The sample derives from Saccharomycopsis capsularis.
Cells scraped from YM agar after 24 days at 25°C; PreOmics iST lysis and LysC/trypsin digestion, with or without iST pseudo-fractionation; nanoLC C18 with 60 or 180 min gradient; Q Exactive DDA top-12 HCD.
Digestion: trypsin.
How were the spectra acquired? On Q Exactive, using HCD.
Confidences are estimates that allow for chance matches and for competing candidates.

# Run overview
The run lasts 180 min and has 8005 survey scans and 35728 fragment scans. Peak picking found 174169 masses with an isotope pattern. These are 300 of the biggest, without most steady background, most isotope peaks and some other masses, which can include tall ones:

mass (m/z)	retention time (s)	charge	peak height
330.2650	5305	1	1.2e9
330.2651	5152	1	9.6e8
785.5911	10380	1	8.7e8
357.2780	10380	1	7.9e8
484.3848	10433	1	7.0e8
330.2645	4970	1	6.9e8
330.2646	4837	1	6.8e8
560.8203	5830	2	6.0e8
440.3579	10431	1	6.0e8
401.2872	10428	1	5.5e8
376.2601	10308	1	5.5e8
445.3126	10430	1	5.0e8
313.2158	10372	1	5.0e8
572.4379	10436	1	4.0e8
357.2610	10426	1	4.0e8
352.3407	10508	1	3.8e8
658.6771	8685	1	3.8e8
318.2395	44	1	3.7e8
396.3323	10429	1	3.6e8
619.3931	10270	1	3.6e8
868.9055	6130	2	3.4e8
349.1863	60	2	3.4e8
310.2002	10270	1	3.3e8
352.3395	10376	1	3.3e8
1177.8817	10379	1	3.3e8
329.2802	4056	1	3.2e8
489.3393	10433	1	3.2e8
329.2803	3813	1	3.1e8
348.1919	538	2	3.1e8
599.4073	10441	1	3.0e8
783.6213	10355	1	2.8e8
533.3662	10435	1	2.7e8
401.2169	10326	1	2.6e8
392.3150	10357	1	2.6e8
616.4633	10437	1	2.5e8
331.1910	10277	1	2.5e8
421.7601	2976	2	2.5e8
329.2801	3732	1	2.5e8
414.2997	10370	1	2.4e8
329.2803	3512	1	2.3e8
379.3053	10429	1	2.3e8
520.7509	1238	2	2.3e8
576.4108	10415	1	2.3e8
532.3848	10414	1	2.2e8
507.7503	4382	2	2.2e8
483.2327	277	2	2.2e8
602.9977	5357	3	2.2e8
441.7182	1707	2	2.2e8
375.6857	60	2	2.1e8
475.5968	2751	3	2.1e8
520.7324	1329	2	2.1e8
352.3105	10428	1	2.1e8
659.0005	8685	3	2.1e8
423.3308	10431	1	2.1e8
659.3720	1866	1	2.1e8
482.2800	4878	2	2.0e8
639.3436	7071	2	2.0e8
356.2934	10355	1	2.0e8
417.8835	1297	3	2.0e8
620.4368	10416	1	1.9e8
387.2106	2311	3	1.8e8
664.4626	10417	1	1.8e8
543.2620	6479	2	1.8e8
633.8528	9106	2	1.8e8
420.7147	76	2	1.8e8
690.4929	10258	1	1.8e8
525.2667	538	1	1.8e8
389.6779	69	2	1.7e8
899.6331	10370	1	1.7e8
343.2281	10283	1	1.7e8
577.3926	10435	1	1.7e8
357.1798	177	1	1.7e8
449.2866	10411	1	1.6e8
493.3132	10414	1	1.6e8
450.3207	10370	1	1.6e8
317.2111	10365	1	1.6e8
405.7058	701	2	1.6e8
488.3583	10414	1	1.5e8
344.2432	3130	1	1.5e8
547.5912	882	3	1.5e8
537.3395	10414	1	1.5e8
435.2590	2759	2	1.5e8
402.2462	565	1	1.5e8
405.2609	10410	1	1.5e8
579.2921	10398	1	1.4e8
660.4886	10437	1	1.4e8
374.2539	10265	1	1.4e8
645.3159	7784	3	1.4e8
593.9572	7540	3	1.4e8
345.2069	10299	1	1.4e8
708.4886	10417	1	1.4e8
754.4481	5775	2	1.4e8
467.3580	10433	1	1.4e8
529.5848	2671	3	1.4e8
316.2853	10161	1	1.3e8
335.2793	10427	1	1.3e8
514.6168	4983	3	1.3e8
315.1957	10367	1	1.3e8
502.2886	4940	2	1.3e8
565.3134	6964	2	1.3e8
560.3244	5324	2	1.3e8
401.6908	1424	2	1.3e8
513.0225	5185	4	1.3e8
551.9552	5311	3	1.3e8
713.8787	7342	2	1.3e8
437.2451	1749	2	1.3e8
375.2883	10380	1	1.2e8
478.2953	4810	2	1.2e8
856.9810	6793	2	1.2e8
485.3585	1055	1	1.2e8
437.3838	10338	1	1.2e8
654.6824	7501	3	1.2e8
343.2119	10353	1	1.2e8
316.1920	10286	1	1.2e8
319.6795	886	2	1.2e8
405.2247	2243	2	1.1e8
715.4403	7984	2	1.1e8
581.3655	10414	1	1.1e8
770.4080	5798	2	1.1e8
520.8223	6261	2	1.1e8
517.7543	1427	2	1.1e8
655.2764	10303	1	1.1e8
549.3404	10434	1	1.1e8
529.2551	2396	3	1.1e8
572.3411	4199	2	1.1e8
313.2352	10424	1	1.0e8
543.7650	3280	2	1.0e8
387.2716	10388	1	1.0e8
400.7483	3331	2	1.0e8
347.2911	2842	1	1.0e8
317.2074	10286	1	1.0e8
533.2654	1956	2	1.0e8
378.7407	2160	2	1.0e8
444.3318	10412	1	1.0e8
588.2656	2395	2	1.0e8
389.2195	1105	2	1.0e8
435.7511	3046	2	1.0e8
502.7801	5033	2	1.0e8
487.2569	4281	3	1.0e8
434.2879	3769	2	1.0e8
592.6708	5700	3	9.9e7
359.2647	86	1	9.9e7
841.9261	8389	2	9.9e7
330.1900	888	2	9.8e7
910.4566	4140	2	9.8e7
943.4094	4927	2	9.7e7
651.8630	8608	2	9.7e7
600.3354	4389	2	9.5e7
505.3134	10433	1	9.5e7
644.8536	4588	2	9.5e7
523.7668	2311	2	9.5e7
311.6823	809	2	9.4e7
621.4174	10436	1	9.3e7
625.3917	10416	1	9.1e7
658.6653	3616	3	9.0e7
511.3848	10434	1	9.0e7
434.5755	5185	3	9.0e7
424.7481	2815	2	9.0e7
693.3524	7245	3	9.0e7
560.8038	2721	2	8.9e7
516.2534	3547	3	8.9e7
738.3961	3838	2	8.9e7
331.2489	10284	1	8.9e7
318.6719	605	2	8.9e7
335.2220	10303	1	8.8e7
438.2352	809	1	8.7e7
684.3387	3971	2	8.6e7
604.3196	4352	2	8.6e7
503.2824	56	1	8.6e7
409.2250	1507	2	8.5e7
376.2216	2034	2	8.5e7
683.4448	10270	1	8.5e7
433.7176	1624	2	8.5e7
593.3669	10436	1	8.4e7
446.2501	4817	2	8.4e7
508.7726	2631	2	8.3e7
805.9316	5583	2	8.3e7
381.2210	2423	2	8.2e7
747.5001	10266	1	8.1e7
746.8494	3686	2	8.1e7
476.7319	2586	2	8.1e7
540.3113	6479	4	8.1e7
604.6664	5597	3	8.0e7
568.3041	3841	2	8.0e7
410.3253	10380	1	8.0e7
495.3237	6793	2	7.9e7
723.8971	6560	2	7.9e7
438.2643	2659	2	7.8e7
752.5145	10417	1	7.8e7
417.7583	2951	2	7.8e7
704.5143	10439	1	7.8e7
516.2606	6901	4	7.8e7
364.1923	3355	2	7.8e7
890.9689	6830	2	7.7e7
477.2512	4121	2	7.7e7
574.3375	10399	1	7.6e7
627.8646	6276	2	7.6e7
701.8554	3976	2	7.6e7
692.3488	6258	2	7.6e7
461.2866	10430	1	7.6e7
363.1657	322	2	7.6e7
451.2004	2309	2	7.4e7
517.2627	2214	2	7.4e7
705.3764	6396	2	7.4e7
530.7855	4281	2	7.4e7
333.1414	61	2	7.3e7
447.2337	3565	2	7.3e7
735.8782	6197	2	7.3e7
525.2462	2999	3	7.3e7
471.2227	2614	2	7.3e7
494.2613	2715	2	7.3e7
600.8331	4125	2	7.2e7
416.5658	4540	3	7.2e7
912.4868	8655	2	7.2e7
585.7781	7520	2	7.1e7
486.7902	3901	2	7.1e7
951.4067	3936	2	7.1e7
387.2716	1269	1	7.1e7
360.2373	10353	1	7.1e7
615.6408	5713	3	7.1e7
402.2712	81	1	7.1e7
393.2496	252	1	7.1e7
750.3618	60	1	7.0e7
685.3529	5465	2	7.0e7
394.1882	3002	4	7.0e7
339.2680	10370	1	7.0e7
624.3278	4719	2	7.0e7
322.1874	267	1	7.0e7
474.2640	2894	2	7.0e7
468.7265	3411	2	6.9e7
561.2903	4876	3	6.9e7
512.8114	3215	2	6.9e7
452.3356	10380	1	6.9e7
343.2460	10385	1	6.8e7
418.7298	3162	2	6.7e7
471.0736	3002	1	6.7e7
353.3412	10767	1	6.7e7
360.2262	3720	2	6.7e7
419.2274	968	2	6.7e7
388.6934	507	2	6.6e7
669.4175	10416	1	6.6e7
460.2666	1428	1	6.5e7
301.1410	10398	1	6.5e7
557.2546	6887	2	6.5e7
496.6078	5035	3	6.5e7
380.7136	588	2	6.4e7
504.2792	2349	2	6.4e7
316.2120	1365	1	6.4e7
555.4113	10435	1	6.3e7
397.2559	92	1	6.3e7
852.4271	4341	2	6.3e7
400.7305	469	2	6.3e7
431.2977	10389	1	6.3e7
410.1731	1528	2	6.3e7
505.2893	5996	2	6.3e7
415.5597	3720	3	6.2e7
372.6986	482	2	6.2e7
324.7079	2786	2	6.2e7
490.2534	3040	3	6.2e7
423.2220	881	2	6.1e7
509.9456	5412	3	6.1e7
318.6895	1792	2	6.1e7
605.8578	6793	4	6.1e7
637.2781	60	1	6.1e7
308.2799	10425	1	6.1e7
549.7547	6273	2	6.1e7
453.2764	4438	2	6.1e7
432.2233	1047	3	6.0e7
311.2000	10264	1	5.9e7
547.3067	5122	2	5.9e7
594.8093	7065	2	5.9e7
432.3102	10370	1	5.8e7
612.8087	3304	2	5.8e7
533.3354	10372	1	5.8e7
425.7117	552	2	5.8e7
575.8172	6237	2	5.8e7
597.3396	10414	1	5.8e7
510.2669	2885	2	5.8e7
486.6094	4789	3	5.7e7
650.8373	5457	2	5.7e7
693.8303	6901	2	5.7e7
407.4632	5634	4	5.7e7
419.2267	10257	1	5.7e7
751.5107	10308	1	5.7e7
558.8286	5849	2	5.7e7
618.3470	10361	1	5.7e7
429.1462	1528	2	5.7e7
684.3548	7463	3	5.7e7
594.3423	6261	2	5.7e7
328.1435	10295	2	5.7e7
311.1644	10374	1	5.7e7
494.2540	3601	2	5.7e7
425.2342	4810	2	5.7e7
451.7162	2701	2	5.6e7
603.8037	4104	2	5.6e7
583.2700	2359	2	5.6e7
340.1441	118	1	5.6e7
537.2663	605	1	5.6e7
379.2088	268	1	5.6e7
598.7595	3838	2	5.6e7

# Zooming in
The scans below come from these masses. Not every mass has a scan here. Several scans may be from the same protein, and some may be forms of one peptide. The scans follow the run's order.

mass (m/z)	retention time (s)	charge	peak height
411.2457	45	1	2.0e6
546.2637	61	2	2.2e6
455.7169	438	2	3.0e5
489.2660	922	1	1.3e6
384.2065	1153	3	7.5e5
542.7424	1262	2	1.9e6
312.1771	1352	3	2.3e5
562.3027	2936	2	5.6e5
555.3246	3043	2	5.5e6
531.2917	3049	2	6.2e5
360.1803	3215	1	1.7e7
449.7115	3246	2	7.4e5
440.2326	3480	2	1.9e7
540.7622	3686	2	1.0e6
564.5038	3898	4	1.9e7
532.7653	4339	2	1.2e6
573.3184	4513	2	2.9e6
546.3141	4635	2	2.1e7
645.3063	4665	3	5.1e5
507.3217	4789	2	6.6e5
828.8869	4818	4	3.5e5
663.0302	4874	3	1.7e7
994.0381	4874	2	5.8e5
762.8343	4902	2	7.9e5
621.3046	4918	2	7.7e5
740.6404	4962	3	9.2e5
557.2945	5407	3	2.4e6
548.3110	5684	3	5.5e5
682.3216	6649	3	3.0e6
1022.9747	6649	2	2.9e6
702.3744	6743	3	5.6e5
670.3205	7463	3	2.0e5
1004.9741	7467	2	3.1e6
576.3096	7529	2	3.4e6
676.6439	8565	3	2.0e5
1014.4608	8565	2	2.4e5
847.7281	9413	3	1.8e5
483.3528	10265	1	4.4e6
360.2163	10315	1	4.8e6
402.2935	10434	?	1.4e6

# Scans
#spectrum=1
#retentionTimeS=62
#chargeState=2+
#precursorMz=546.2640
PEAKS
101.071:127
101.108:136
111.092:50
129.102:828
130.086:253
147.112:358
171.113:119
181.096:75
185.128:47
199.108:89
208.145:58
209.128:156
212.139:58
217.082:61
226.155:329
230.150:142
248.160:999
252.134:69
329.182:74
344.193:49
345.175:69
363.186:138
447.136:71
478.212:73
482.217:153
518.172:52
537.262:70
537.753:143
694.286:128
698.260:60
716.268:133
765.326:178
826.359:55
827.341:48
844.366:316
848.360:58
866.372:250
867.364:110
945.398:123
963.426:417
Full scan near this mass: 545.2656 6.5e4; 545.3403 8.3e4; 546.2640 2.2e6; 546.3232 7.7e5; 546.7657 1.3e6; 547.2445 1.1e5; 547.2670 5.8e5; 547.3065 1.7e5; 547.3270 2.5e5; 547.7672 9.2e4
Peak labels: 101.108 (a1+); 129.102 (y1-H2O+); 130.086 (y1-NH3+); 147.112 (y1+); 199.108 (b2-NH3+); 217.082 (int. DT); 230.150 (y2-H2O+); 248.160 (y2+); 345.175 (y3-H2O+); 363.186 (y3+); 478.212 (y4+); 482.217 (y9++); 537.262 (p-H2O++); 537.753 (p-NH3++); 826.359 (b8-H2O+); 827.341 (b8-NH3+); 844.366 (b8+); 963.426 (y9+)
Leading candidate: KSTPAEDDTK - 99%
From: Nascent polypeptide-associated complex subunit beta (DASC09_022510, A0AAV5QJR4, Saccharomycopsis crataegensis)

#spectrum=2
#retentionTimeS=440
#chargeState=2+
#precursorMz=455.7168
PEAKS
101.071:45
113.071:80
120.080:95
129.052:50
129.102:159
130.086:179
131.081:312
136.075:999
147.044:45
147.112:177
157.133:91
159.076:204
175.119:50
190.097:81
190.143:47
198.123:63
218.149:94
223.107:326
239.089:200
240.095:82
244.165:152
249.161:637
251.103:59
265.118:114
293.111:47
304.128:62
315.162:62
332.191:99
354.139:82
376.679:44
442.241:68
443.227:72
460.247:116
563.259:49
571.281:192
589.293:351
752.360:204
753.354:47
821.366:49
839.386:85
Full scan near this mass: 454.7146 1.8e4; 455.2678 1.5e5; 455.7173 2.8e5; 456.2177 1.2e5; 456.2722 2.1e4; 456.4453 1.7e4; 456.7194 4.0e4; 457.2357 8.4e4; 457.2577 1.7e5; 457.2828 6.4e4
Peak labels: 101.071 (imm Q); 129.102 (y1-H2O+); 130.086 (y1-NH3+); 131.081 (a2+); 136.075 (imm Y); 147.112 (y1+); 159.076 (b2+); 218.149 (y2+); 223.107 (int. SY-CO); 251.103 (int. SY); 265.118 (int. YE-CO); 293.111 (int. YE); 304.128 (b3-H2O+); 315.162 (y3-NH3+); 332.191 (y3+); 376.679 (y6++); 442.241 (y4-H2O+); 443.227 (y4-NH3+); 460.247 (y4+); 571.281 (y5-H2O+); 589.293 (y5+); 752.360 (y6+); 821.366 (y7-H2O+); 839.386 (y7+)
Leading candidate: ASYEQNAK - 99%
From: Pyruvate kinase (DASC09_000290, A0AAV5QDD5, Saccharomycopsis crataegensis)

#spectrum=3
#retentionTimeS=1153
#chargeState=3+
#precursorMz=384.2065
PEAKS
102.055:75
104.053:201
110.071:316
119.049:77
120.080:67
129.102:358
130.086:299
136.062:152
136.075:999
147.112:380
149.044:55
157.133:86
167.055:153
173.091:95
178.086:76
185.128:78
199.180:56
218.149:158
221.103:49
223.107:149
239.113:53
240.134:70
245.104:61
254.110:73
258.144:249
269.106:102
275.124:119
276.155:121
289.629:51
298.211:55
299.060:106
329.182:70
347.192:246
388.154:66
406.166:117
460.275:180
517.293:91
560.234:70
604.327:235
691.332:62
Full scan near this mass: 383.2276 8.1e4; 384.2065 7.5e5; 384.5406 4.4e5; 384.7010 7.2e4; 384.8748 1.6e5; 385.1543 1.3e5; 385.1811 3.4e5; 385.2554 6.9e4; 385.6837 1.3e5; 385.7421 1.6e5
Peak labels: 102.055 (imm E); 104.053 (imm M); 110.071 (imm H); 129.102 (y1-H2O+); 130.086 (y1-NH3+); 147.112 (y1+); 157.133 (int. AL-CO); 173.091 (int. TA); 185.128 (int. AL); 221.103 (int. HT-H2O); 239.113 (int. HT); 245.104 (b4-H2O++); 254.110 (b4++); 258.144 (y2-H2O+); 269.106 (b2+); 275.124 (int. HH); 276.155 (y2+); 289.629 (b5++); 298.211 (int. ALL); 329.182 (y3-H2O+); 347.192 (y3+); 388.154 (b3-H2O+); 406.166 (b3+); 460.275 (y4+); 560.234 (b5-H2O+); 691.332 (b6+)
Leading candidate: MHHTALLAEK - 99%
From: Pyruvate kinase (DASC09_000290, A0AAV5QDD5, Saccharomycopsis crataegensis)

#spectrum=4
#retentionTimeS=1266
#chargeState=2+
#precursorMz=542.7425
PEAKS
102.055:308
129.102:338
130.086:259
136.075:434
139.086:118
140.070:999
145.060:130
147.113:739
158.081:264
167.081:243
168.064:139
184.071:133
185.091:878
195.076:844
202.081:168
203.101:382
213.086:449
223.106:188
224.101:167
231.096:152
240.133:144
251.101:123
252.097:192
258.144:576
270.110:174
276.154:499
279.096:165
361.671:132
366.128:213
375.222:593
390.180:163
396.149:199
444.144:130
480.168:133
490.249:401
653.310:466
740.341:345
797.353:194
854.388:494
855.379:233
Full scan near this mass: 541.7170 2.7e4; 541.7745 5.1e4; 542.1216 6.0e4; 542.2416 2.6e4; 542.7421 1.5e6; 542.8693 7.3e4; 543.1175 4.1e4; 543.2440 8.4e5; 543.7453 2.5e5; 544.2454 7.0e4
Peak labels: 102.055 (a1+); 129.102 (y1-H2O+); 130.086 (y1-NH3+); 136.075 (imm Y); 145.060 (int. GS); 147.113 (y1+); 184.071 (int. GGS-H2O); 202.081 (int. GGS); 203.101 (a2+); 213.086 (b2-H2O+); 223.106 (int. SY-CO); 231.096 (b2+); 251.101 (int. SY); 258.144 (y2-H2O+); 270.110 (b3-H2O+); 276.154 (y2+); 279.096 (int. YD); 361.671 (y6-H2O++); 366.128 (int. SYD); 375.222 (y3+); 390.180 (y7-H2O++); 490.249 (y4+); 653.310 (y5+); 740.341 (y6+); 854.388 (y8+)
Leading candidate: ETGGSYDVEK - 99%
From: aspartyl aminopeptidase (DASC09_029420, A0AAV5QM44, Saccharomycopsis crataegensis)

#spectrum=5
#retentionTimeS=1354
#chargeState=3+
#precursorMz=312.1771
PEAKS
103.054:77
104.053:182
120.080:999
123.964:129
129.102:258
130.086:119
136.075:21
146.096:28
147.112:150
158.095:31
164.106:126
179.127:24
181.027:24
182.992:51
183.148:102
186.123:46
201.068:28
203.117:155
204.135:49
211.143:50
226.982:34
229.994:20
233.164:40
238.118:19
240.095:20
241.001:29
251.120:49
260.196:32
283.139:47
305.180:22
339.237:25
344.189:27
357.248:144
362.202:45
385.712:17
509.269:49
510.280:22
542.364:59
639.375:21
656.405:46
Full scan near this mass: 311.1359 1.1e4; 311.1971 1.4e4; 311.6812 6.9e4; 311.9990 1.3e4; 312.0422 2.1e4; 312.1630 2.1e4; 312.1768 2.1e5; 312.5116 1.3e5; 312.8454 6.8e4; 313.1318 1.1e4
Peak labels: 104.053 (imm M); 120.080 (imm F); 129.102 (y1-H2O+); 130.086 (y1-NH3+); 147.112 (y1+); 179.127 (y3++); 183.148 (int. PI-CO); 186.123 (int. GK); 211.143 (int. PI); 251.120 (a2+); 260.196 (y2+); 339.237 (y3-H2O+); 357.248 (y3+); 385.712 (y7-NH3++); 542.364 (y5+); 639.375 (y6-NH3+); 656.405 (y6+)
Leading candidate: FMNGKPIK - 99%
From: Plasma membrane ATPase (DASC09_048750, A0AAV5QTI6, Saccharomycopsis crataegensis)

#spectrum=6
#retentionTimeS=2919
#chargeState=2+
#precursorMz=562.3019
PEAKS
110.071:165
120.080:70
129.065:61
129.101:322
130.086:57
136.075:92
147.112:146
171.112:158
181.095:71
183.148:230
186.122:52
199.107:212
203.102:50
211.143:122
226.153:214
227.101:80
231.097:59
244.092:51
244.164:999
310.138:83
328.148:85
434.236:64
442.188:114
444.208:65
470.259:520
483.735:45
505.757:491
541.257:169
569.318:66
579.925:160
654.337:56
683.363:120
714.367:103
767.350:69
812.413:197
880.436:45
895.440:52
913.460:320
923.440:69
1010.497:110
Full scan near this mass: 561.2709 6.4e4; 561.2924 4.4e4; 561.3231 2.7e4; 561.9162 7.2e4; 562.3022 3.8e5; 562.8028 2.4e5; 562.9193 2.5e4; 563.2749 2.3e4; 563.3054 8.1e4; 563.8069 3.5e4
Peak labels: 129.101 (y1-H2O+); 130.086 (y1-NH3+); 147.112 (y1+); 171.112 (int. PT-CO); 181.095 (int. PT-H2O); 183.148 (a2+); 199.107 (int. PT); 203.102 (int. TE-CO); 211.143 (b2+); 226.153 (y2-H2O+); 227.101 (int. PE); 231.097 (int. TE); 244.092 (int. EN); 244.164 (y2+); 310.138 (int. PTE-H2O); 328.148 (int. PTE); 442.188 (int. PTEN); 444.208 (int. TENV); 470.259 (y4+); 505.757 (y9++); 541.257 (int. PTENV); 569.318 (y5+); 654.337 (b6+); 683.363 (y6+); 812.413 (y7+); 880.436 (b8+); 895.440 (y8-H2O+); 913.460 (y8+); 1010.497 (y9+)
Leading candidate: LPTENVPEPK - 99%
From: 60S ribosomal protein L20 (DASC09_049440, A0AAV5QSZ6, Saccharomycopsis crataegensis)

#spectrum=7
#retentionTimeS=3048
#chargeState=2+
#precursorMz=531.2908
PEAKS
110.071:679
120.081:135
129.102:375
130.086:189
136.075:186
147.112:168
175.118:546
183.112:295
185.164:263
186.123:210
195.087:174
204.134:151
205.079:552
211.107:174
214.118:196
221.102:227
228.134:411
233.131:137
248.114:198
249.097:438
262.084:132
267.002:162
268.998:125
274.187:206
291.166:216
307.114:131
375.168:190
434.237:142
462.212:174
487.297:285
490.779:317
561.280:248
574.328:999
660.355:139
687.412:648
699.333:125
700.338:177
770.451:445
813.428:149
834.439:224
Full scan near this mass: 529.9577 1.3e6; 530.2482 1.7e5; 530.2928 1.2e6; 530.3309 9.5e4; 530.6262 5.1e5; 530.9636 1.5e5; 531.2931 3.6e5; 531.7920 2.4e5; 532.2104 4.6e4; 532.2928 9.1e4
Peak labels: 175.118 (y1+); 211.107 (b2-NH3+); 228.134 (b2+); 274.187 (y2+); 375.168 (b3+); 487.297 (y4+); 574.328 (y5+); 687.412 (y6+); 770.451 (y7-CH4SO+); 834.439 (y7+)
Leading candidate: LNM(+15.99)LSNVVR - 99%
From: 2-oxoglutarate dehydrogenase, mitochondrial (DASC09_060480, A0AAV5QVJ2, Saccharomycopsis crataegensis)

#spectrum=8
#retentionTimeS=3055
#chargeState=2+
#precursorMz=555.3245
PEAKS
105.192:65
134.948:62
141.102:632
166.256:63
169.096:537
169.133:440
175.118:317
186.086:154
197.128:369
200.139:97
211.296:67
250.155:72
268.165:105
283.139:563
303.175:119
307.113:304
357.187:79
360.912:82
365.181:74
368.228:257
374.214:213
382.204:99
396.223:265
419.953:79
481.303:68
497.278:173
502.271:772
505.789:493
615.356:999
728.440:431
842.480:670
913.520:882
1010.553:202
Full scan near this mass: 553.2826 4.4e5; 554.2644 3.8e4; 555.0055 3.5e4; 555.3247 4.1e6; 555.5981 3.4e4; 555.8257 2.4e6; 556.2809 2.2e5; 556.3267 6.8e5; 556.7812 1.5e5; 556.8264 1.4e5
Peak labels: 141.102 (int. PA-CO); 169.096 (int. PA); 169.133 (a2+); 175.118 (y1+); 186.086 (int. AN); 197.128 (b2+); 250.155 (b3-H2O+); 268.165 (b3+); 283.139 (int. PAN); 303.175 (y2+); 357.187 (y3-NH3+); 365.181 (b4-NH3+); 374.214 (y3+); 382.204 (b4+); 396.223 (int. PANL); 497.278 (y9-NH3++); 502.271 (y4+); 505.789 (y9++); 615.356 (y5+); 728.440 (y6+); 842.480 (y7+); 913.520 (y8+)
Leading candidate: VPANLIQAQR - 99%
From: 6-phosphogluconate dehydrogenase, decarboxylating (DASC09_037920, A0AAV5QPG0, Saccharomycopsis crataegensis)

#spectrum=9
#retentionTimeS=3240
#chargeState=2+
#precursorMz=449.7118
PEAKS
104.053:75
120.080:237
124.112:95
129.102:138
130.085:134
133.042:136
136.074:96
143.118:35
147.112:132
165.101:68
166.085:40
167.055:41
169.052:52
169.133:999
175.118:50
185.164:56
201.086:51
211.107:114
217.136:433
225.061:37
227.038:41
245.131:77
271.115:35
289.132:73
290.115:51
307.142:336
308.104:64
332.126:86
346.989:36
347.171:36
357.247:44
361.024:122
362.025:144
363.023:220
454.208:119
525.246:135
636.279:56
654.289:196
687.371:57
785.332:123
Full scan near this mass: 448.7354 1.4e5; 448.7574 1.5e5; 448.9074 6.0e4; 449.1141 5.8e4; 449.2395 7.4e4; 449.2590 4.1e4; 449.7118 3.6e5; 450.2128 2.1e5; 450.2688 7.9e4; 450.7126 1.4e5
Peak labels: 104.053 (imm M); 120.080 (imm F); 129.102 (y1-H2O+); 130.085 (y1-NH3+); 133.042 (imm C(cam)); 147.112 (y1+); 201.086 (int. EA); 217.136 (a2+); 245.131 (b2+); 289.132 (y2-H2O+); 290.115 (y2-NH3+); 307.142 (y2+); 308.104 (int. FC(+57.02)); 332.126 (int. MEA); 454.208 (y3+); 525.246 (y4+); 636.279 (y5-H2O+); 654.289 (y5+); 785.332 (y6+)
Leading candidate: LMEAFC(+57.02)K - 99%
From: SUMO family protein (DASC09_015070, A0AAV5QHB8, Saccharomycopsis crataegensis)

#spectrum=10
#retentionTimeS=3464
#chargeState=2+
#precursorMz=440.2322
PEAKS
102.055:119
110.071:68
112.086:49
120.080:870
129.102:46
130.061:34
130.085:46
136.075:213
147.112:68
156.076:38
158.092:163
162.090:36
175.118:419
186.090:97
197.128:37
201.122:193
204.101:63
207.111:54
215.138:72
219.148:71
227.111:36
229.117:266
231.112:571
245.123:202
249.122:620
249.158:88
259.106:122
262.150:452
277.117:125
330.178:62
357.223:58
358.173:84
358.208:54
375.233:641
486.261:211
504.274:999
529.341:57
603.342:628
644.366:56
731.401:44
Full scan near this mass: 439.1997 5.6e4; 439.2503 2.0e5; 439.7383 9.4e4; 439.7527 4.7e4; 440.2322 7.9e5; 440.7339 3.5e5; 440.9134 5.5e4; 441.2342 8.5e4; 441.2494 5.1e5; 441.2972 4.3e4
Peak labels: 102.055 (a1+); 112.086 (imm R-NH3); 120.080 (imm F); 158.092 (y1-NH3+); 175.118 (y1+); 201.122 (int. LS); 229.117 (int. VE); 245.123 (y2-NH3+); 249.122 (a2+); 259.106 (b2-H2O+); 262.150 (y2+); 277.117 (b2+); 357.223 (y3-H2O+); 358.173 (b3-H2O+); 358.208 (y3-NH3+); 375.233 (y3+); 486.261 (y4-H2O+); 504.274 (y4+); 603.342 (y5+)
Leading candidate: EFVELSR - 90%
From: Ribosomal 60S subunit protein L38 (DASC09_007620, A0AAV5QFP0, Saccharomycopsis crataegensis)

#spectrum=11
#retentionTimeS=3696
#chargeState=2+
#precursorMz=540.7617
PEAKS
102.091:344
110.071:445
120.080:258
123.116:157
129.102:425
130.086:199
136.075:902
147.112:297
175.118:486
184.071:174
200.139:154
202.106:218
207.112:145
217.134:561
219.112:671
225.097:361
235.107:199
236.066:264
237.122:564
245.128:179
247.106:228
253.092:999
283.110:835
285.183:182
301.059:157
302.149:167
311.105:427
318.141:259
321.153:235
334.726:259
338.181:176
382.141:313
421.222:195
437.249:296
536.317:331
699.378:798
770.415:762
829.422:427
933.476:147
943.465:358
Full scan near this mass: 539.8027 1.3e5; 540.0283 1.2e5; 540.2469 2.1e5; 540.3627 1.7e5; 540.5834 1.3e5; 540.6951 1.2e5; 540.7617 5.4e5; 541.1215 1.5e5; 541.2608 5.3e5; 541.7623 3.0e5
Peak labels: 136.075 (imm Y); 175.118 (y1+); 247.106 (b2-CH4SO+); 283.110 (a2+); 311.105 (b2+); 318.141 (b3-CH4SO+); 321.153 (y2-NH3+); 338.181 (y2+); 382.141 (b3+); 437.249 (y3+); 536.317 (y4+); 699.378 (y5+); 770.415 (y6+); 933.476 (y7+)
Leading candidate: M(+15.99)YAYVVYR - 99%
From: Plasma membrane ATPase (DASC09_048750, A0AAV5QTI6, Saccharomycopsis crataegensis)

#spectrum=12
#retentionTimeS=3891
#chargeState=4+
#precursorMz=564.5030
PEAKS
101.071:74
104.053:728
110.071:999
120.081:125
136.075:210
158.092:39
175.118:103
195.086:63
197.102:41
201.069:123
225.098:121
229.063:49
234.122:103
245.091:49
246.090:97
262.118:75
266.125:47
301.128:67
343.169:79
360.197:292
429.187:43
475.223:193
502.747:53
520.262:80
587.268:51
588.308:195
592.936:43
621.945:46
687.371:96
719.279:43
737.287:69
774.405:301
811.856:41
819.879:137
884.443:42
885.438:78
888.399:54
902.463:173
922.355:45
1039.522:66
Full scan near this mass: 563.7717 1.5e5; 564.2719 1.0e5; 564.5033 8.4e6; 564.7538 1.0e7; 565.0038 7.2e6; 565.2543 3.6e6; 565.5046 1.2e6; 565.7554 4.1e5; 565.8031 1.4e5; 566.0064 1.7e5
Peak labels: no ion series assigned
Leading candidate: none found

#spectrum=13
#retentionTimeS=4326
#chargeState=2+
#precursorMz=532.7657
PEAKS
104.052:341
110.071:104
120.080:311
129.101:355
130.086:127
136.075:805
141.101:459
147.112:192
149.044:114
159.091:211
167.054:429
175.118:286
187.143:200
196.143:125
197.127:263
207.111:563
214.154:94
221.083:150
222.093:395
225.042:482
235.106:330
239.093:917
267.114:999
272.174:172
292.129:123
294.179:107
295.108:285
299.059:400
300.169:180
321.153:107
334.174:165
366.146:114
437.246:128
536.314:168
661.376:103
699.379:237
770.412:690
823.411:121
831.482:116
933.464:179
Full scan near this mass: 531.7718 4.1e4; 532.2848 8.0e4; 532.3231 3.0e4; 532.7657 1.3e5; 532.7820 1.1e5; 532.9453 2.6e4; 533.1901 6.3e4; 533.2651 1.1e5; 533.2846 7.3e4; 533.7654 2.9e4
Compared with scan 11, this peptide measures about 15.99 Da lighter. Recurring here: scan 11's y1+, y3+, y4+, y5+ and y6+. Moved by the same mass: that scan's b2+ to 295.108, b3+ to 366.146.
Peak labels: 104.052 (imm M); 136.075 (imm Y); 175.118 (y1+); 267.114 (a2+); 295.108 (b2+); 321.153 (y2-NH3+); 334.174 (int. AYV); 366.146 (b3+); 437.246 (y3+); 536.314 (y4+); 699.379 (y5+); 770.412 (y6+)
Leading candidate: MYAYVVYR - 99%
From: Plasma membrane ATPase (DASC09_048750, A0AAV5QTI6, Saccharomycopsis crataegensis)

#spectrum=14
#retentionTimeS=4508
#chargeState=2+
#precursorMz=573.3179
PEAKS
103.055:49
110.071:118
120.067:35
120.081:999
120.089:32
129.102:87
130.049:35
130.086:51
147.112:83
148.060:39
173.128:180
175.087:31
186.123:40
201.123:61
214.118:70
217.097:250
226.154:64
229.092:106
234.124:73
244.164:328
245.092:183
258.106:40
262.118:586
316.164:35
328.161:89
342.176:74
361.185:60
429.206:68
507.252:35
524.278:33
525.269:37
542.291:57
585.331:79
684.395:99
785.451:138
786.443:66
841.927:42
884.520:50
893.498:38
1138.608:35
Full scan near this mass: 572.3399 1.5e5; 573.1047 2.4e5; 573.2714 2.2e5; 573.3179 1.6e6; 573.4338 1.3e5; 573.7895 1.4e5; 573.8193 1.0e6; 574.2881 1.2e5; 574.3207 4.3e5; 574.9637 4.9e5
Peak labels: 120.081 (imm F); 129.102 (y1-H2O+); 130.086 (y1-NH3+); 147.112 (y1+); 173.128 (int. VT-CO); 186.123 (int. NV-CO); 201.123 (int. VT); 214.118 (int. NV); 226.154 (y2-H2O+); 229.092 (int. NN); 234.124 (a2+); 244.164 (y2+); 245.092 (b2-NH3+); 262.118 (b2+); 328.161 (int. VNN); 342.176 (int. NNI); 361.185 (b3+); 429.206 (int. TVNN); 585.331 (y5+); 684.395 (y6+); 785.451 (y7+); 884.520 (y8+)
Leading candidate: FNVTVNNIPK - 99%
From: CDP-diacylglycerol--serine O-phosphatidyltransferase (DASC09_007180, A0AAV5QEY0, Saccharomycopsis crataegensis)

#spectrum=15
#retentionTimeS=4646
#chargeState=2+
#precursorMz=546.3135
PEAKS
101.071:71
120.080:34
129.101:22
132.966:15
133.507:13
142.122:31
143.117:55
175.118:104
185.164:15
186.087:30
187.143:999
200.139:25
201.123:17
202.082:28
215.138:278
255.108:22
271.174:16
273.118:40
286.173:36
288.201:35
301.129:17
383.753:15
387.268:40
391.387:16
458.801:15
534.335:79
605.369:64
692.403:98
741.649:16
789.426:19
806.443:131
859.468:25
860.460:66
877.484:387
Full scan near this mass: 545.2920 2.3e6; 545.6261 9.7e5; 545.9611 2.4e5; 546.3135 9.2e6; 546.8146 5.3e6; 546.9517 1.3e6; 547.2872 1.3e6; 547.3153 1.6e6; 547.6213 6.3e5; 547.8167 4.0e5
Peak labels: 120.080 (imm F); 175.118 (y1+); 186.087 (int. AN); 187.143 (a2+); 202.082 (int. NS); 215.138 (b2+); 255.108 (int. ANS-H2O); 271.174 (y2-NH3+); 273.118 (int. ANS); 286.173 (b3+); 288.201 (y2+); 387.268 (y3+); 534.335 (y4+); 605.369 (y5+); 692.403 (y6+); 789.426 (y7-NH3+); 806.443 (y7+); 859.468 (y8-H2O+); 860.460 (y8-NH3+); 877.484 (y8+)
Leading candidate: TLANSAFVIR - 99%
From: Plasma membrane ATPase (DASC09_048750, A0AAV5QTI6, Saccharomycopsis crataegensis)

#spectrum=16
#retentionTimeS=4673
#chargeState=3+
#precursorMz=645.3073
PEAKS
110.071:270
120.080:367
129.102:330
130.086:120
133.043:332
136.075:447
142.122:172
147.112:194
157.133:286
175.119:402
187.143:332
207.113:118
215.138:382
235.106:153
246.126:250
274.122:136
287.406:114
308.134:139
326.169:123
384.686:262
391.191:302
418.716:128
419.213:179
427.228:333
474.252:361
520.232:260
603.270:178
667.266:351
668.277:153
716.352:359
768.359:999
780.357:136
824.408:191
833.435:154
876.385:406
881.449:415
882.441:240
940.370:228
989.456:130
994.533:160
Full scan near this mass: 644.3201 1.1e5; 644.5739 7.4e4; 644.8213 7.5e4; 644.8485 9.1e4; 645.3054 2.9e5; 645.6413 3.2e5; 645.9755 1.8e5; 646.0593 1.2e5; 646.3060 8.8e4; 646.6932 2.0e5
Peak labels: 133.043 (imm C(cam)); 175.119 (y1+); 384.686 (b7++); 391.191 (y3+); 520.232 (y4+); 603.270 (y5-CH4SO+); 667.266 (y5+); 716.352 (y6-CH4SO+); 768.359 (b7+); 780.357 (y6+); 876.385 (y7-CH4SO+); 881.449 (b8+); 940.370 (y7+); 994.533 (b9+)
Leading candidate: GPVRENDILC(+57.02)LM(+15.99)ESER - 99%
From: Ribosomal 40S subunit protein S28B (DASC09_003420, A0AAV5QEH0, Saccharomycopsis crataegensis)

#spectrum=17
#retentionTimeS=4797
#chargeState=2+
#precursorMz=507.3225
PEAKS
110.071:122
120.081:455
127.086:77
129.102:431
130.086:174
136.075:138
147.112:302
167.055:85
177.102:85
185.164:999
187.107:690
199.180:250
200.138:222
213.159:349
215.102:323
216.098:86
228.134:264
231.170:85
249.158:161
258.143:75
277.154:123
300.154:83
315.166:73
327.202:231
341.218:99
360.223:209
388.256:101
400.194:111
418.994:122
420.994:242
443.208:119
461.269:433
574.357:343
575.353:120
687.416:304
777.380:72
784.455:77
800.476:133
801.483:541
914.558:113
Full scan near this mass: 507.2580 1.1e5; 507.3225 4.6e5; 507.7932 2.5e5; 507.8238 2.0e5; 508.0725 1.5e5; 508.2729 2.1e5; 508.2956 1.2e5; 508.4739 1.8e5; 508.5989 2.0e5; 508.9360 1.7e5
Peak labels: 129.102 (y1-H2O+); 130.086 (y1-NH3+); 147.112 (y1+); 185.164 (a2+); 200.138 (int. LN-CO); 213.159 (b2+); 216.098 (int. TGG); 228.134 (int. LN); 315.166 (int. TGGV); 327.202 (b3+); 341.218 (int. LNL); 360.223 (y4+); 461.269 (y5+); 574.357 (y6+); 784.455 (y8-NH3+); 801.483 (y8+); 914.558 (y9+)
Leading candidate: VLNLITGGVK - 99%
From: Acylglycerone-phosphate reductase (DASC09_042750, A0AAV5QRN5, Saccharomycopsis crataegensis)

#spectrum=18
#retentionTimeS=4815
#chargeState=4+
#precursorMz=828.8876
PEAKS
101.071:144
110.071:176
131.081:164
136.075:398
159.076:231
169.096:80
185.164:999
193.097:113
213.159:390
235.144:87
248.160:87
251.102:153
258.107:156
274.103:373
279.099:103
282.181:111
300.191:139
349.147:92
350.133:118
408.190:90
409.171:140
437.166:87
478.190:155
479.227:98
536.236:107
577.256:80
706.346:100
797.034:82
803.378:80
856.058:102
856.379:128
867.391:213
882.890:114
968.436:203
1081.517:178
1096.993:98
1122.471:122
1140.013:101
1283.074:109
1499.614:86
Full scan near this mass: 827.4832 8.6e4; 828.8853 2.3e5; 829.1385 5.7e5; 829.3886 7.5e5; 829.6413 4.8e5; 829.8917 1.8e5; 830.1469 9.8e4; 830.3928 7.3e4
Peak labels: 101.071 (imm Q); 110.071 (imm H); 131.081 (int. SA-CO); 136.075 (imm Y); 159.076 (int. SA); 169.096 (int. AP); 185.164 (a2+); 213.159 (b2+); 248.160 (y2+); 251.102 (int. DY-CO); 274.103 (int. SAD); 279.099 (int. DY); 282.181 (b3-H2O+); 300.191 (b3+); 350.133 (int. ADY); 408.190 (y3+); 437.166 (int. SADY); 479.227 (y4+); 706.346 (y6+); 1122.471 (y10+); 1283.074 (y25++)
Leading candidate: VISADYVSAESGTGIVHQAPAHGEDDNIAC(+57.02)TK - 90%
From: Isoleucine--tRNA ligase, cytoplasmic (DASC09_033390, A0AAV5QNI8, Saccharomycopsis crataegensis)

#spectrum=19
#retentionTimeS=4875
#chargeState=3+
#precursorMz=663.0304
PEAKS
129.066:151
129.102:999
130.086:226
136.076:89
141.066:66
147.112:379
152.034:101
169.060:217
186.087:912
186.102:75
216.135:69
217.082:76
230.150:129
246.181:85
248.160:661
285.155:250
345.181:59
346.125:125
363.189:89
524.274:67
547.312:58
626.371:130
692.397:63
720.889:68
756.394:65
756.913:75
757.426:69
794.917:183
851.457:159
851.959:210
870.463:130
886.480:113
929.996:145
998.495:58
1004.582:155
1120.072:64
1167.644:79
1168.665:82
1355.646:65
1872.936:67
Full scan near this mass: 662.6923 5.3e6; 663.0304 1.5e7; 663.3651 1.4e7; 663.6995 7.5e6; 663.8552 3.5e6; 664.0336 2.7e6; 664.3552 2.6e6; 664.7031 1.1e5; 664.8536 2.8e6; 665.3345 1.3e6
Peak labels: 129.102 (y1-H2O+); 130.086 (y1-NH3+); 136.076 (imm Y); 147.112 (y1+); 216.135 (b2+); 230.150 (y2-H2O+); 248.160 (y2+); 345.181 (b3+); 346.125 (int. SEE); 363.189 (y3+); 547.312 (y5+); 626.371 (y12++); 720.889 (b13++); 757.426 (y14++); 870.463 (b16++); 886.480 (y16++); 929.996 (y17++)
Leading candidate: KSEEVYPGRPLAIALDTK - 99%
From: Pyruvate kinase (DASC09_000290, A0AAV5QDD5, Saccharomycopsis crataegensis)

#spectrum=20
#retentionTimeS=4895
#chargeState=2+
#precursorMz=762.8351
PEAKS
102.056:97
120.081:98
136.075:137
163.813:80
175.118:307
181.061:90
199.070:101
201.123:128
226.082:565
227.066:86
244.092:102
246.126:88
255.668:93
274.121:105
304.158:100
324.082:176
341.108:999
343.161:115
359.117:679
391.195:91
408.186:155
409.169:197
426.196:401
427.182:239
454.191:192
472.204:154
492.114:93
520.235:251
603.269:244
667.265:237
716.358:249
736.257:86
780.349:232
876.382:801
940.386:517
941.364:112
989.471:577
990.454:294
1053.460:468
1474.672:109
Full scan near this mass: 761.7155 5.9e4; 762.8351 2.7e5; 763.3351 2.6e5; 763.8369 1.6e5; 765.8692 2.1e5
Compared with scan 16, the neutral mass is about 409.24 Da lighter. Recurring here: that scan's y1+, y3+, y4+, y5+, y6+ and y7+. Moved by the same mass: that scan's b7+ to 359.117 (b3+ here), b8+ to 472.204 (b4+ here).
Peak labels: 102.056 (a1+); 175.118 (y1+); 226.082 (b2-H2O+); 227.066 (b2-NH3+); 244.092 (b2+); 246.126 (int. LC(+57.02)-CO); 274.121 (int. LC(+57.02)); 304.158 (y2+); 341.108 (b3-H2O+); 343.161 (int. NDI); 359.117 (b3+); 391.195 (y3+); 454.191 (b4-H2O+); 472.204 (b4+); 520.235 (y4+); 603.269 (y5-CH4SO+); 667.265 (y5+); 716.358 (y6-CH4SO+); 780.349 (y6+); 876.382 (y7-CH4SO+); 940.386 (y7+); 989.471 (y8-CH4SO+); 1053.460 (y8+)
Leading candidate: ENDILC(+57.02)LM(+15.99)ESER - 99%
From: Ribosomal 40S subunit protein S28B (DASC09_003420, A0AAV5QEH0, Saccharomycopsis crataegensis)

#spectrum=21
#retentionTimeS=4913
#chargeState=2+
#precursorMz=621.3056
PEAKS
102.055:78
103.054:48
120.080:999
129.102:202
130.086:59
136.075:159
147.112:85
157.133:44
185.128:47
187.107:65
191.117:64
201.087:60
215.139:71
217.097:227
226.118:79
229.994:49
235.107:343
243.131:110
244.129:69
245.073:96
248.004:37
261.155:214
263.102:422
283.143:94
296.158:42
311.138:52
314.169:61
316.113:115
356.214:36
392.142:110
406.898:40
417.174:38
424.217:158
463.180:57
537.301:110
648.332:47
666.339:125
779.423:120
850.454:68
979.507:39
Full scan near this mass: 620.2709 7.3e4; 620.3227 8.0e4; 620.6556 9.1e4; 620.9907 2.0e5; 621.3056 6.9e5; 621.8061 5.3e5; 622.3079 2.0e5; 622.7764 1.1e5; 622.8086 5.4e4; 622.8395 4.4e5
Peak labels: 102.055 (imm E); 120.080 (imm F); 129.102 (y1-H2O+); 130.086 (y1-NH3+); 136.075 (imm Y); 147.112 (y1+); 157.133 (int. AI-CO); 185.128 (int. AI); 201.087 (int. EA); 215.139 (int. IE-CO); 235.107 (a2+); 243.131 (int. IE); 244.129 (y2-NH3+); 245.073 (int. DE); 261.155 (y2+); 263.102 (b2+); 296.158 (int. EAI-H2O); 314.169 (int. EAI); 316.113 (int. DEA); 356.214 (int. IEL); 392.142 (b3+); 424.217 (y3+); 463.180 (b4+); 537.301 (y4+); 648.332 (y5-H2O+); 666.339 (y5+); 779.423 (y6+); 850.454 (y7+); 979.507 (y8+)
Leading candidate: FDEAIELYNK - 99%
From: Hsp90 cochaperone (DASC09_022800, A0AAV5QKT6, Saccharomycopsis crataegensis)

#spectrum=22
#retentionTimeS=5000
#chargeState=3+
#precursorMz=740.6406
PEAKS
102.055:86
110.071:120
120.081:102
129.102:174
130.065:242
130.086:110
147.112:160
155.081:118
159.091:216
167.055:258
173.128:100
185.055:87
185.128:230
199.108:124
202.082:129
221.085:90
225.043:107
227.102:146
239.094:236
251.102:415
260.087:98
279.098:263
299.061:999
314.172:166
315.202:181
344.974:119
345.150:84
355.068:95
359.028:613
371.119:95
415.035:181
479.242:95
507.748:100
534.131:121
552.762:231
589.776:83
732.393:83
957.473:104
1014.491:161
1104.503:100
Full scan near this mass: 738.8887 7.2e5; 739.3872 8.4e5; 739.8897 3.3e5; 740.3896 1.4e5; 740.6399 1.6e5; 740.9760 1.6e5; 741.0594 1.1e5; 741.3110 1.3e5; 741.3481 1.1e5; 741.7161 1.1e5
Peak labels: 102.055 (imm E); 110.071 (imm H); 120.081 (imm F); 129.102 (y1-H2O+); 130.086 (y1-NH3+); 147.112 (y1+); 159.091 (imm W); 185.055 (b2-H2O+); 202.082 (int. GSG); 260.087 (b3+); 371.119 (b4-H2O+); 479.242 (y9++); 507.748 (y10++); 957.473 (y9+); 1014.491 (y10+)
Leading candidate: SDGEPC(+57.02)C(+57.02)DWVGPEGSGHFVK - 60%
From: 6-phosphogluconate dehydrogenase, decarboxylating (DASC09_037920, A0AAV5QPG0, Saccharomycopsis crataegensis), if the peptide is right

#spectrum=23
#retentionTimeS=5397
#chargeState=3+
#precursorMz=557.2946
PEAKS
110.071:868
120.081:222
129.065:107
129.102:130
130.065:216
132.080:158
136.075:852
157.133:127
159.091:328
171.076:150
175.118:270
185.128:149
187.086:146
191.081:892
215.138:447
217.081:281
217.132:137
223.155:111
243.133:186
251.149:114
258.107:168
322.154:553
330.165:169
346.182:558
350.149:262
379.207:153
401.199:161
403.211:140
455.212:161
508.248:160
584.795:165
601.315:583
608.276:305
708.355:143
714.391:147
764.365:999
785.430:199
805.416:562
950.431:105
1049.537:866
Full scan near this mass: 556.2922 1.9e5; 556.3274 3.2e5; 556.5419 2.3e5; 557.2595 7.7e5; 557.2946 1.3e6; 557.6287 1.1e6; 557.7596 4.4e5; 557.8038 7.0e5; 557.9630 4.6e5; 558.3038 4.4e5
Peak labels: 110.071 (imm H); 120.081 (imm F); 136.075 (imm Y); 175.118 (y1+); 215.138 (a2+); 243.133 (b2+); 379.207 (int. QLH); 403.211 (y6++); 508.248 (int. EQLH); 584.795 (y9-H2O++); 805.416 (y6+); 1049.537 (y8+)
Leading candidate: IEQLHPFPYEQLR - 90%
From: 2-oxoglutarate dehydrogenase, mitochondrial (DASC09_060480, A0AAV5QVJ2, Saccharomycopsis crataegensis)

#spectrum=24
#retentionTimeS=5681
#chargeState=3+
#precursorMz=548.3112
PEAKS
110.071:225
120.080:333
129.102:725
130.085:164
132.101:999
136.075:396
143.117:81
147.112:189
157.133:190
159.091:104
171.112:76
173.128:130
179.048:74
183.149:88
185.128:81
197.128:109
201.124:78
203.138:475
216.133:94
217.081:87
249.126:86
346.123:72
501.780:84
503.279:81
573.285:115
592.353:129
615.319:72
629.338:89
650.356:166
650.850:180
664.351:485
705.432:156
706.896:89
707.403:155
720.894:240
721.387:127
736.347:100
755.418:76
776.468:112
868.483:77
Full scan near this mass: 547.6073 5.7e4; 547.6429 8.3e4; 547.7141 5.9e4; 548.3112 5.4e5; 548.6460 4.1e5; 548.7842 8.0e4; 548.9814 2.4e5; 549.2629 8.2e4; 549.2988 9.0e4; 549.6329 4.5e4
Peak labels: 132.101 (y1+); 136.075 (imm Y); 185.128 (y2-H2O+); 203.138 (y2+); 216.133 (b2+); 346.123 (int. SEE); 573.285 (b5+); 592.353 (int. PGRPLA); 664.351 (b12++); 720.894 (b13++); 736.347 (b6+)
Leading candidate: KSEEVYPGRPLAIAL - 90%
From: Pyruvate kinase (DASC09_000290, A0AAV5QDD5, Saccharomycopsis crataegensis)

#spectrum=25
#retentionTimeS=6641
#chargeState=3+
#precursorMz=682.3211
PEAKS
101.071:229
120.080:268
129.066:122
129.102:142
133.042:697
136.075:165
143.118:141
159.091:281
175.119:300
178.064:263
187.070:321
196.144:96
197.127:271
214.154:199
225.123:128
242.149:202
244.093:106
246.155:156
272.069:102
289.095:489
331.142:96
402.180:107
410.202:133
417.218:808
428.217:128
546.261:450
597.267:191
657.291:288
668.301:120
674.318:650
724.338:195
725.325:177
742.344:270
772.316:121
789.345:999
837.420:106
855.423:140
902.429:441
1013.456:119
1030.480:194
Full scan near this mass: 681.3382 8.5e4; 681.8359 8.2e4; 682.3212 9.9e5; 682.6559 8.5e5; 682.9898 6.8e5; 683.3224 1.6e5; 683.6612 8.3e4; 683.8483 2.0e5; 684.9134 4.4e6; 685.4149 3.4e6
Peak labels: 101.071 (a1+); 129.066 (int. AG); 133.042 (imm C(cam)); 159.091 (imm W); 175.119 (y1+); 187.070 (int. GE); 214.154 (a2+); 225.123 (b2-NH3+); 242.149 (b2+); 244.093 (int. DQ); 246.155 (y2+); 289.095 (int. C(+57.02)Q); 331.142 (int. GLC(+57.02)); 402.180 (int. LC(+57.02)Q); 410.202 (b4-H2O+); 417.218 (y4+); 428.217 (b4+); 546.261 (y5+); 597.267 (b5-NH3+); 657.291 (y6-NH3+); 668.301 (b6-NH3+); 674.318 (y6+); 724.338 (b7-H2O+); 725.325 (b7-NH3+); 742.344 (b7+); 772.316 (y7-NH3+); 789.345 (y7+); 837.420 (b8-H2O+); 855.423 (b8+); 902.429 (y8+); 1013.456 (y9-NH3+); 1030.480 (y9+)
Leading candidate: QLGEWAGLC(+57.02)QLDQEGNAR - 99%
From: 40S ribosomal protein S12 (DASC09_016530, A0AAV5QHS4, Saccharomycopsis crataegensis)

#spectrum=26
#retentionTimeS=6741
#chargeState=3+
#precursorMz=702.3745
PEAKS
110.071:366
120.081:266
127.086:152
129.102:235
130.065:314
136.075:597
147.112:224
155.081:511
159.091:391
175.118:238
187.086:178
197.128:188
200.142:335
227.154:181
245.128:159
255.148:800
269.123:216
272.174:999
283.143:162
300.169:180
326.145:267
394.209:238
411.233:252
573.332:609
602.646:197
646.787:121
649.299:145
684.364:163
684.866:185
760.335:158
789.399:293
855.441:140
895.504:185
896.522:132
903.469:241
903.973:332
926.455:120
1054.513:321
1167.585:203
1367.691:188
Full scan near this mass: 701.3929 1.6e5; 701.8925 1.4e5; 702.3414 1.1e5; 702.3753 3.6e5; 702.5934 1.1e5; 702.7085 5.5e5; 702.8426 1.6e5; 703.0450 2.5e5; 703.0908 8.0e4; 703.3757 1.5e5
Peak labels: 110.071 (imm H); 159.091 (imm W); 175.118 (y1+); 269.123 (int. PGN); 272.174 (a2+); 300.169 (b2+); 326.145 (int. PGNG); 573.332 (y5+); 602.646 (y18+++); 684.364 (y13++); 684.866 (y13++ 13C); 789.399 (y7+); 903.469 (y18++); 903.973 (y18++ 13C); 926.455 (y8+); 1054.513 (y10+); 1167.585 (y11+); 1367.691 (y13+)
Leading candidate: WLPGNGISIIGAHTDSPTLR - 90%
From: aspartyl aminopeptidase (DASC09_029420, A0AAV5QM44, Saccharomycopsis crataegensis)

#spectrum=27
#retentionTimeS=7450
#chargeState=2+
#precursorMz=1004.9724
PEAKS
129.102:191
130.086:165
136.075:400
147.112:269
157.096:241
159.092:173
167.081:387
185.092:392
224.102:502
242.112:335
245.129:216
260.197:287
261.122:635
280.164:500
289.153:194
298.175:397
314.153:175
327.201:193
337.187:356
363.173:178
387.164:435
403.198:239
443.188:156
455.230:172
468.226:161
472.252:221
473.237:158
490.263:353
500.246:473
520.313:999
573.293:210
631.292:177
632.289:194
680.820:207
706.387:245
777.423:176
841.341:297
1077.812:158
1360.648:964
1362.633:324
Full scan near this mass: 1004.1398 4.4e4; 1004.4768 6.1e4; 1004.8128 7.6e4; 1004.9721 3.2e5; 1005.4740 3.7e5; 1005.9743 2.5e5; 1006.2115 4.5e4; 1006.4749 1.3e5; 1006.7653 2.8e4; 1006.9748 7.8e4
Peak labels: 129.102 (y1-H2O+); 130.086 (y1-NH3+); 136.075 (imm Y); 147.112 (y1+); 159.092 (imm W); 224.102 (int. GPS-H2O); 242.112 (int. GPS); 260.197 (y2+); 280.164 (int. PSL-H2O); 298.175 (int. PSL); 387.164 (b4-H2O+); 500.246 (b5-H2O+); 520.313 (y4+); 631.292 (b6-H2O+); 632.289 (y11++); 680.820 (y12++); 706.387 (y5+); 777.423 (y6+); 1360.648 (y12+)
Leading candidate: YGPSLMPGGNEEAWPYIK - 90%
From: 6-phosphogluconate dehydrogenase, decarboxylating (DASC09_037920, A0AAV5QPG0, Saccharomycopsis crataegensis)

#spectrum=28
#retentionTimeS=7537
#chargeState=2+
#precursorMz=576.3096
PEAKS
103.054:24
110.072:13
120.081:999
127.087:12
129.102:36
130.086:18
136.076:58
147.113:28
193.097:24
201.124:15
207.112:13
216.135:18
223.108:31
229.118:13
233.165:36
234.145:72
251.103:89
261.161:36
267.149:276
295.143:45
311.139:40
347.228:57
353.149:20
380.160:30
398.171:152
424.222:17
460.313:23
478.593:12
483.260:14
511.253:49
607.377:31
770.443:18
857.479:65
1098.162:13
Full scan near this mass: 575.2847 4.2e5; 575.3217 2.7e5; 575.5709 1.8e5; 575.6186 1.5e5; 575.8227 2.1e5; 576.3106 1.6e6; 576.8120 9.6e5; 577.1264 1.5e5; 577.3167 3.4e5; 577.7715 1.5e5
Peak labels: 120.081 (imm F); 129.102 (y1-H2O+); 130.086 (y1-NH3+); 136.076 (imm Y); 147.113 (y1+); 201.124 (int. IS); 216.135 (y2-H2O+); 223.108 (int. SY-CO); 233.165 (int. FL-CO); 234.145 (y2+); 251.103 (int. SY); 261.161 (int. FL); 267.149 (a2+); 295.143 (b2+); 311.139 (int. YF); 347.228 (y3+); 380.160 (int. FSY-H2O); 398.171 (int. FSY); 424.222 (int. YFL); 460.313 (y4+); 511.253 (int. SYFL); 607.377 (y5+); 770.443 (y6+); 857.479 (y7+)
Leading candidate: FFSYFLISK - 99%
From: MICOS complex subunit MIC60 (DASC09_062940, A0AAV5QWE4, Saccharomycopsis crataegensis)

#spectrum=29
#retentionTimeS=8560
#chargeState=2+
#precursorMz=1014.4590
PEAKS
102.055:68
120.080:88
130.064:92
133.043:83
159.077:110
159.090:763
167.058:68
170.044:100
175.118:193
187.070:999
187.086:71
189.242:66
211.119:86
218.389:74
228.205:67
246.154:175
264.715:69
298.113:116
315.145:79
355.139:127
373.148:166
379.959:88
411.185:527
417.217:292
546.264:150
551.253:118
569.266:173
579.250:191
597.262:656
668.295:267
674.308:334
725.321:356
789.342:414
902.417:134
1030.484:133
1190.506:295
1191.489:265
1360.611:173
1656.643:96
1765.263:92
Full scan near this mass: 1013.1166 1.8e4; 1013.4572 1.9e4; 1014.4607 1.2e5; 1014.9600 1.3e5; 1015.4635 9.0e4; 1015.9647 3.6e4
Relative to scan 25, the neutral mass is about 17.04 Da lighter. The peaks in common include that scan's y1+, y2+, y4+, y5+, y6+, y7+, y8+ and y9+. Shifted by that mass: scan 25's b4+ to 411.185, b7+ to 725.321.
Peak labels: 102.055 (imm E); 133.043 (imm C(cam)); 159.090 (imm W); 175.118 (y1+); 187.070 (int. GE); 246.154 (y2+); 315.145 (int. WAG); 355.139 (int. GEW-H2O); 373.148 (int. GEW); 411.185 (b4+); 417.217 (y4+); 546.264 (y5+); 569.266 (a5+); 579.250 (b5-H2O+); 597.262 (b5+); 668.295 (b6+); 674.308 (y6+); 725.321 (b7+); 789.342 (y7+); 902.417 (y8+); 1030.484 (y9+); 1190.506 (y10+); 1360.611 (y12+)
Leading candidate: (-17.03)-QLGEWAGLC(+57.02)QLDQEGNAR - 99%
From: 40S ribosomal protein S12 (DASC09_016530, A0AAV5QHS4, Saccharomycopsis crataegensis)

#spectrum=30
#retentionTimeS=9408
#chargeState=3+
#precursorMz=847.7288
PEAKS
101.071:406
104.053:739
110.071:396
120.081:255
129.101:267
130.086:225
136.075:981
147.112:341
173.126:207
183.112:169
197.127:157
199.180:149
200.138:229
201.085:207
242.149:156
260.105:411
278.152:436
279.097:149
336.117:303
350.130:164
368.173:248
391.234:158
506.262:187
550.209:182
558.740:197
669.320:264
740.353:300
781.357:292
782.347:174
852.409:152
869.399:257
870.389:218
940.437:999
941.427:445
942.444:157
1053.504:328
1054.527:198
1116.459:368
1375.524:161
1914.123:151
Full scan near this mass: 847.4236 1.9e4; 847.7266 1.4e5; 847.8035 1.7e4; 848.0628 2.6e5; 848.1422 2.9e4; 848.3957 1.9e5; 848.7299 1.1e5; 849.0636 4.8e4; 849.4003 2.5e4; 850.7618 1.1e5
Peak labels: 101.071 (imm Q); 104.053 (imm M); 110.071 (imm H); 129.101 (y1-H2O+); 130.086 (y1-NH3+); 136.075 (imm Y); 147.112 (y1+); 201.085 (int. AE); 242.149 (int. QL); 260.105 (int. MQ); 278.152 (y2+); 279.097 (int. YD); 336.117 (int. YGD); 350.130 (int. EYG); 368.173 (b3+); 391.234 (y3+); 506.262 (y4+); 558.740 (b10++); 669.320 (y5+); 740.353 (y6+); 781.357 (b7+); 869.399 (y7+); 940.437 (y8+); 1053.504 (y9+); 1116.459 (b10+)
Leading candidate: MVHNGIEYGDMQLIAEAYDIMK - 99%
From: 6-phosphogluconate dehydrogenase, decarboxylating (DASC09_037920, A0AAV5QPG0, Saccharomycopsis crataegensis)

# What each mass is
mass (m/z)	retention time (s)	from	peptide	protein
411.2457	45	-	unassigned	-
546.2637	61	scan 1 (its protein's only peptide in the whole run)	KSTPAEDDTK	Nascent polypeptide-associated complex subunit beta (A0AAV5QJR4) (rests on one peptide)
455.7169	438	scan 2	ASYEQNAK	Pyruvate kinase (A0AAV5QDD5)
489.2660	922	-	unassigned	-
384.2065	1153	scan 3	MHHTALLAEK	Pyruvate kinase (A0AAV5QDD5)
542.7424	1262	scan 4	ETGGSYDVEK	aspartyl aminopeptidase (A0AAV5QM44)
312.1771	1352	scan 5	FMNGKPIK	Plasma membrane ATPase (A0AAV5QTI6)
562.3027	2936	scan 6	LPTENVPEPK	60S ribosomal protein L20 (A0AAV5QSZ6)
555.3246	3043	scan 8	VPANLIQAQR	6-phosphogluconate dehydrogenase, decarboxylating (A0AAV5QPG0)
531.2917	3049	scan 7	LNM(+15.99)LSNVVR	2-oxoglutarate dehydrogenase, mitochondrial (A0AAV5QVJ2)
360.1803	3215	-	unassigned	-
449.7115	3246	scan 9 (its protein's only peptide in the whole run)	LMEAFC(+57.02)K	SUMO family protein (A0AAV5QHB8) (rests on one peptide)
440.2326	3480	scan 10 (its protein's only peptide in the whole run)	EFVELSR	Ribosomal 60S subunit protein L38 (A0AAV5QFP0) (rests on one peptide)
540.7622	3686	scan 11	M(+15.99)YAYVVYR	Plasma membrane ATPase (A0AAV5QTI6)
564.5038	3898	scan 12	unassigned	-
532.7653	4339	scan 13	MYAYVVYR	Plasma membrane ATPase (A0AAV5QTI6)
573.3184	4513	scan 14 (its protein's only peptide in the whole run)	FNVTVNNIPK	CDP-diacylglycerol--serine O-phosphatidyltransferase (A0AAV5QEY0) (rests on one peptide)
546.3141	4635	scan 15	TLANSAFVIR	Plasma membrane ATPase (A0AAV5QTI6)
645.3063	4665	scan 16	GPVRENDILC(+57.02)LM(+15.99)ESER	Ribosomal 40S subunit protein S28B (A0AAV5QEH0)
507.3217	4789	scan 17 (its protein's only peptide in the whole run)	VLNLITGGVK	Acylglycerone-phosphate reductase (A0AAV5QRN5) (rests on one peptide)
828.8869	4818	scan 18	VISADYVSAESGTGIVHQAPAHGEDDNIAC(+57.02)TK	Isoleucine--tRNA ligase, cytoplasmic (A0AAV5QNI8)
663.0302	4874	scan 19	KSEEVYPGRPLAIALDTK	Pyruvate kinase (A0AAV5QDD5)
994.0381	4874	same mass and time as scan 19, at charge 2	KSEEVYPGRPLAIALDTK	Pyruvate kinase (A0AAV5QDD5)
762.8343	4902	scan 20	ENDILC(+57.02)LM(+15.99)ESER	Ribosomal 40S subunit protein S28B (A0AAV5QEH0)
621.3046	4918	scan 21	FDEAIELYNK	Hsp90 cochaperone (A0AAV5QKT6)
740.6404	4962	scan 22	SDGEPC(+57.02)C(+57.02)DWVGPEGSGHFVK (uncertain)	6-phosphogluconate dehydrogenase, decarboxylating (A0AAV5QPG0), if the peptide is right
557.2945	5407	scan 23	IEQLHPFPYEQLR	2-oxoglutarate dehydrogenase, mitochondrial (A0AAV5QVJ2)
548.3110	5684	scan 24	KSEEVYPGRPLAIAL	Pyruvate kinase (A0AAV5QDD5)
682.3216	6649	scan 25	QLGEWAGLC(+57.02)QLDQEGNAR	40S ribosomal protein S12 (A0AAV5QHS4)
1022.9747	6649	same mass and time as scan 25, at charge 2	QLGEWAGLC(+57.02)QLDQEGNAR	40S ribosomal protein S12 (A0AAV5QHS4)
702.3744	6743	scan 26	WLPGNGISIIGAHTDSPTLR	aspartyl aminopeptidase (A0AAV5QM44)
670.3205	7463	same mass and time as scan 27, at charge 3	YGPSLMPGGNEEAWPYIK	6-phosphogluconate dehydrogenase, decarboxylating (A0AAV5QPG0)
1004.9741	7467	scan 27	YGPSLMPGGNEEAWPYIK	6-phosphogluconate dehydrogenase, decarboxylating (A0AAV5QPG0)
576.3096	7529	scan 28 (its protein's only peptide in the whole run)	FFSYFLISK	MICOS complex subunit MIC60 (A0AAV5QWE4) (rests on one peptide)
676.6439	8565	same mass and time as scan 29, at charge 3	(-17.03)-QLGEWAGLC(+57.02)QLDQEGNAR	40S ribosomal protein S12 (A0AAV5QHS4)
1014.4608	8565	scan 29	(-17.03)-QLGEWAGLC(+57.02)QLDQEGNAR	40S ribosomal protein S12 (A0AAV5QHS4)
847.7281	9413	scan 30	MVHNGIEYGDMQLIAEAYDIMK	6-phosphogluconate dehydrogenase, decarboxylating (A0AAV5QPG0)
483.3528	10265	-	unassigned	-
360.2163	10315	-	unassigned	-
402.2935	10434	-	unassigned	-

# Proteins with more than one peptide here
- Scans 2, 3, 19 and 24: 4 peptides of Pyruvate kinase (DASC09_000290, A0AAV5QDD5, Saccharomycopsis crataegensis). These scans cover residues 74-91, 353-362 and 394-401 of its 505 residues.
- Scans 4 and 26: 2 peptides of aspartyl aminopeptidase (DASC09_029420, A0AAV5QM44, Saccharomycopsis crataegensis). These scans cover residues 158-177 and 544-553 of its 579 residues.
- Scans 5, 11, 13 and 15: 3 peptides of Plasma membrane ATPase (DASC09_048750, A0AAV5QTI6, Saccharomycopsis crataegensis). These scans cover residues 157-166, 670-677 and 867-874 of its 900 residues.
- Scans 7 and 23: 2 peptides of 2-oxoglutarate dehydrogenase, mitochondrial (DASC09_060480, A0AAV5QVJ2, Saccharomycopsis crataegensis). These scans cover residues 304-312 and 916-928 of its 1008 residues.
- Scans 8, 27 and 30: 3 peptides of 6-phosphogluconate dehydrogenase, decarboxylating (DASC09_037920, A0AAV5QPG0, Saccharomycopsis crataegensis). These scans cover residues 139-156, 186-207 and 440-449 of its 492 residues. Scan 22 may belong here too.
- Scans 16 and 20: 2 peptides of Ribosomal 40S subunit protein S28B (DASC09_003420, A0AAV5QEH0, Saccharomycopsis crataegensis). These scans cover residues 47-62 of its 68 residues.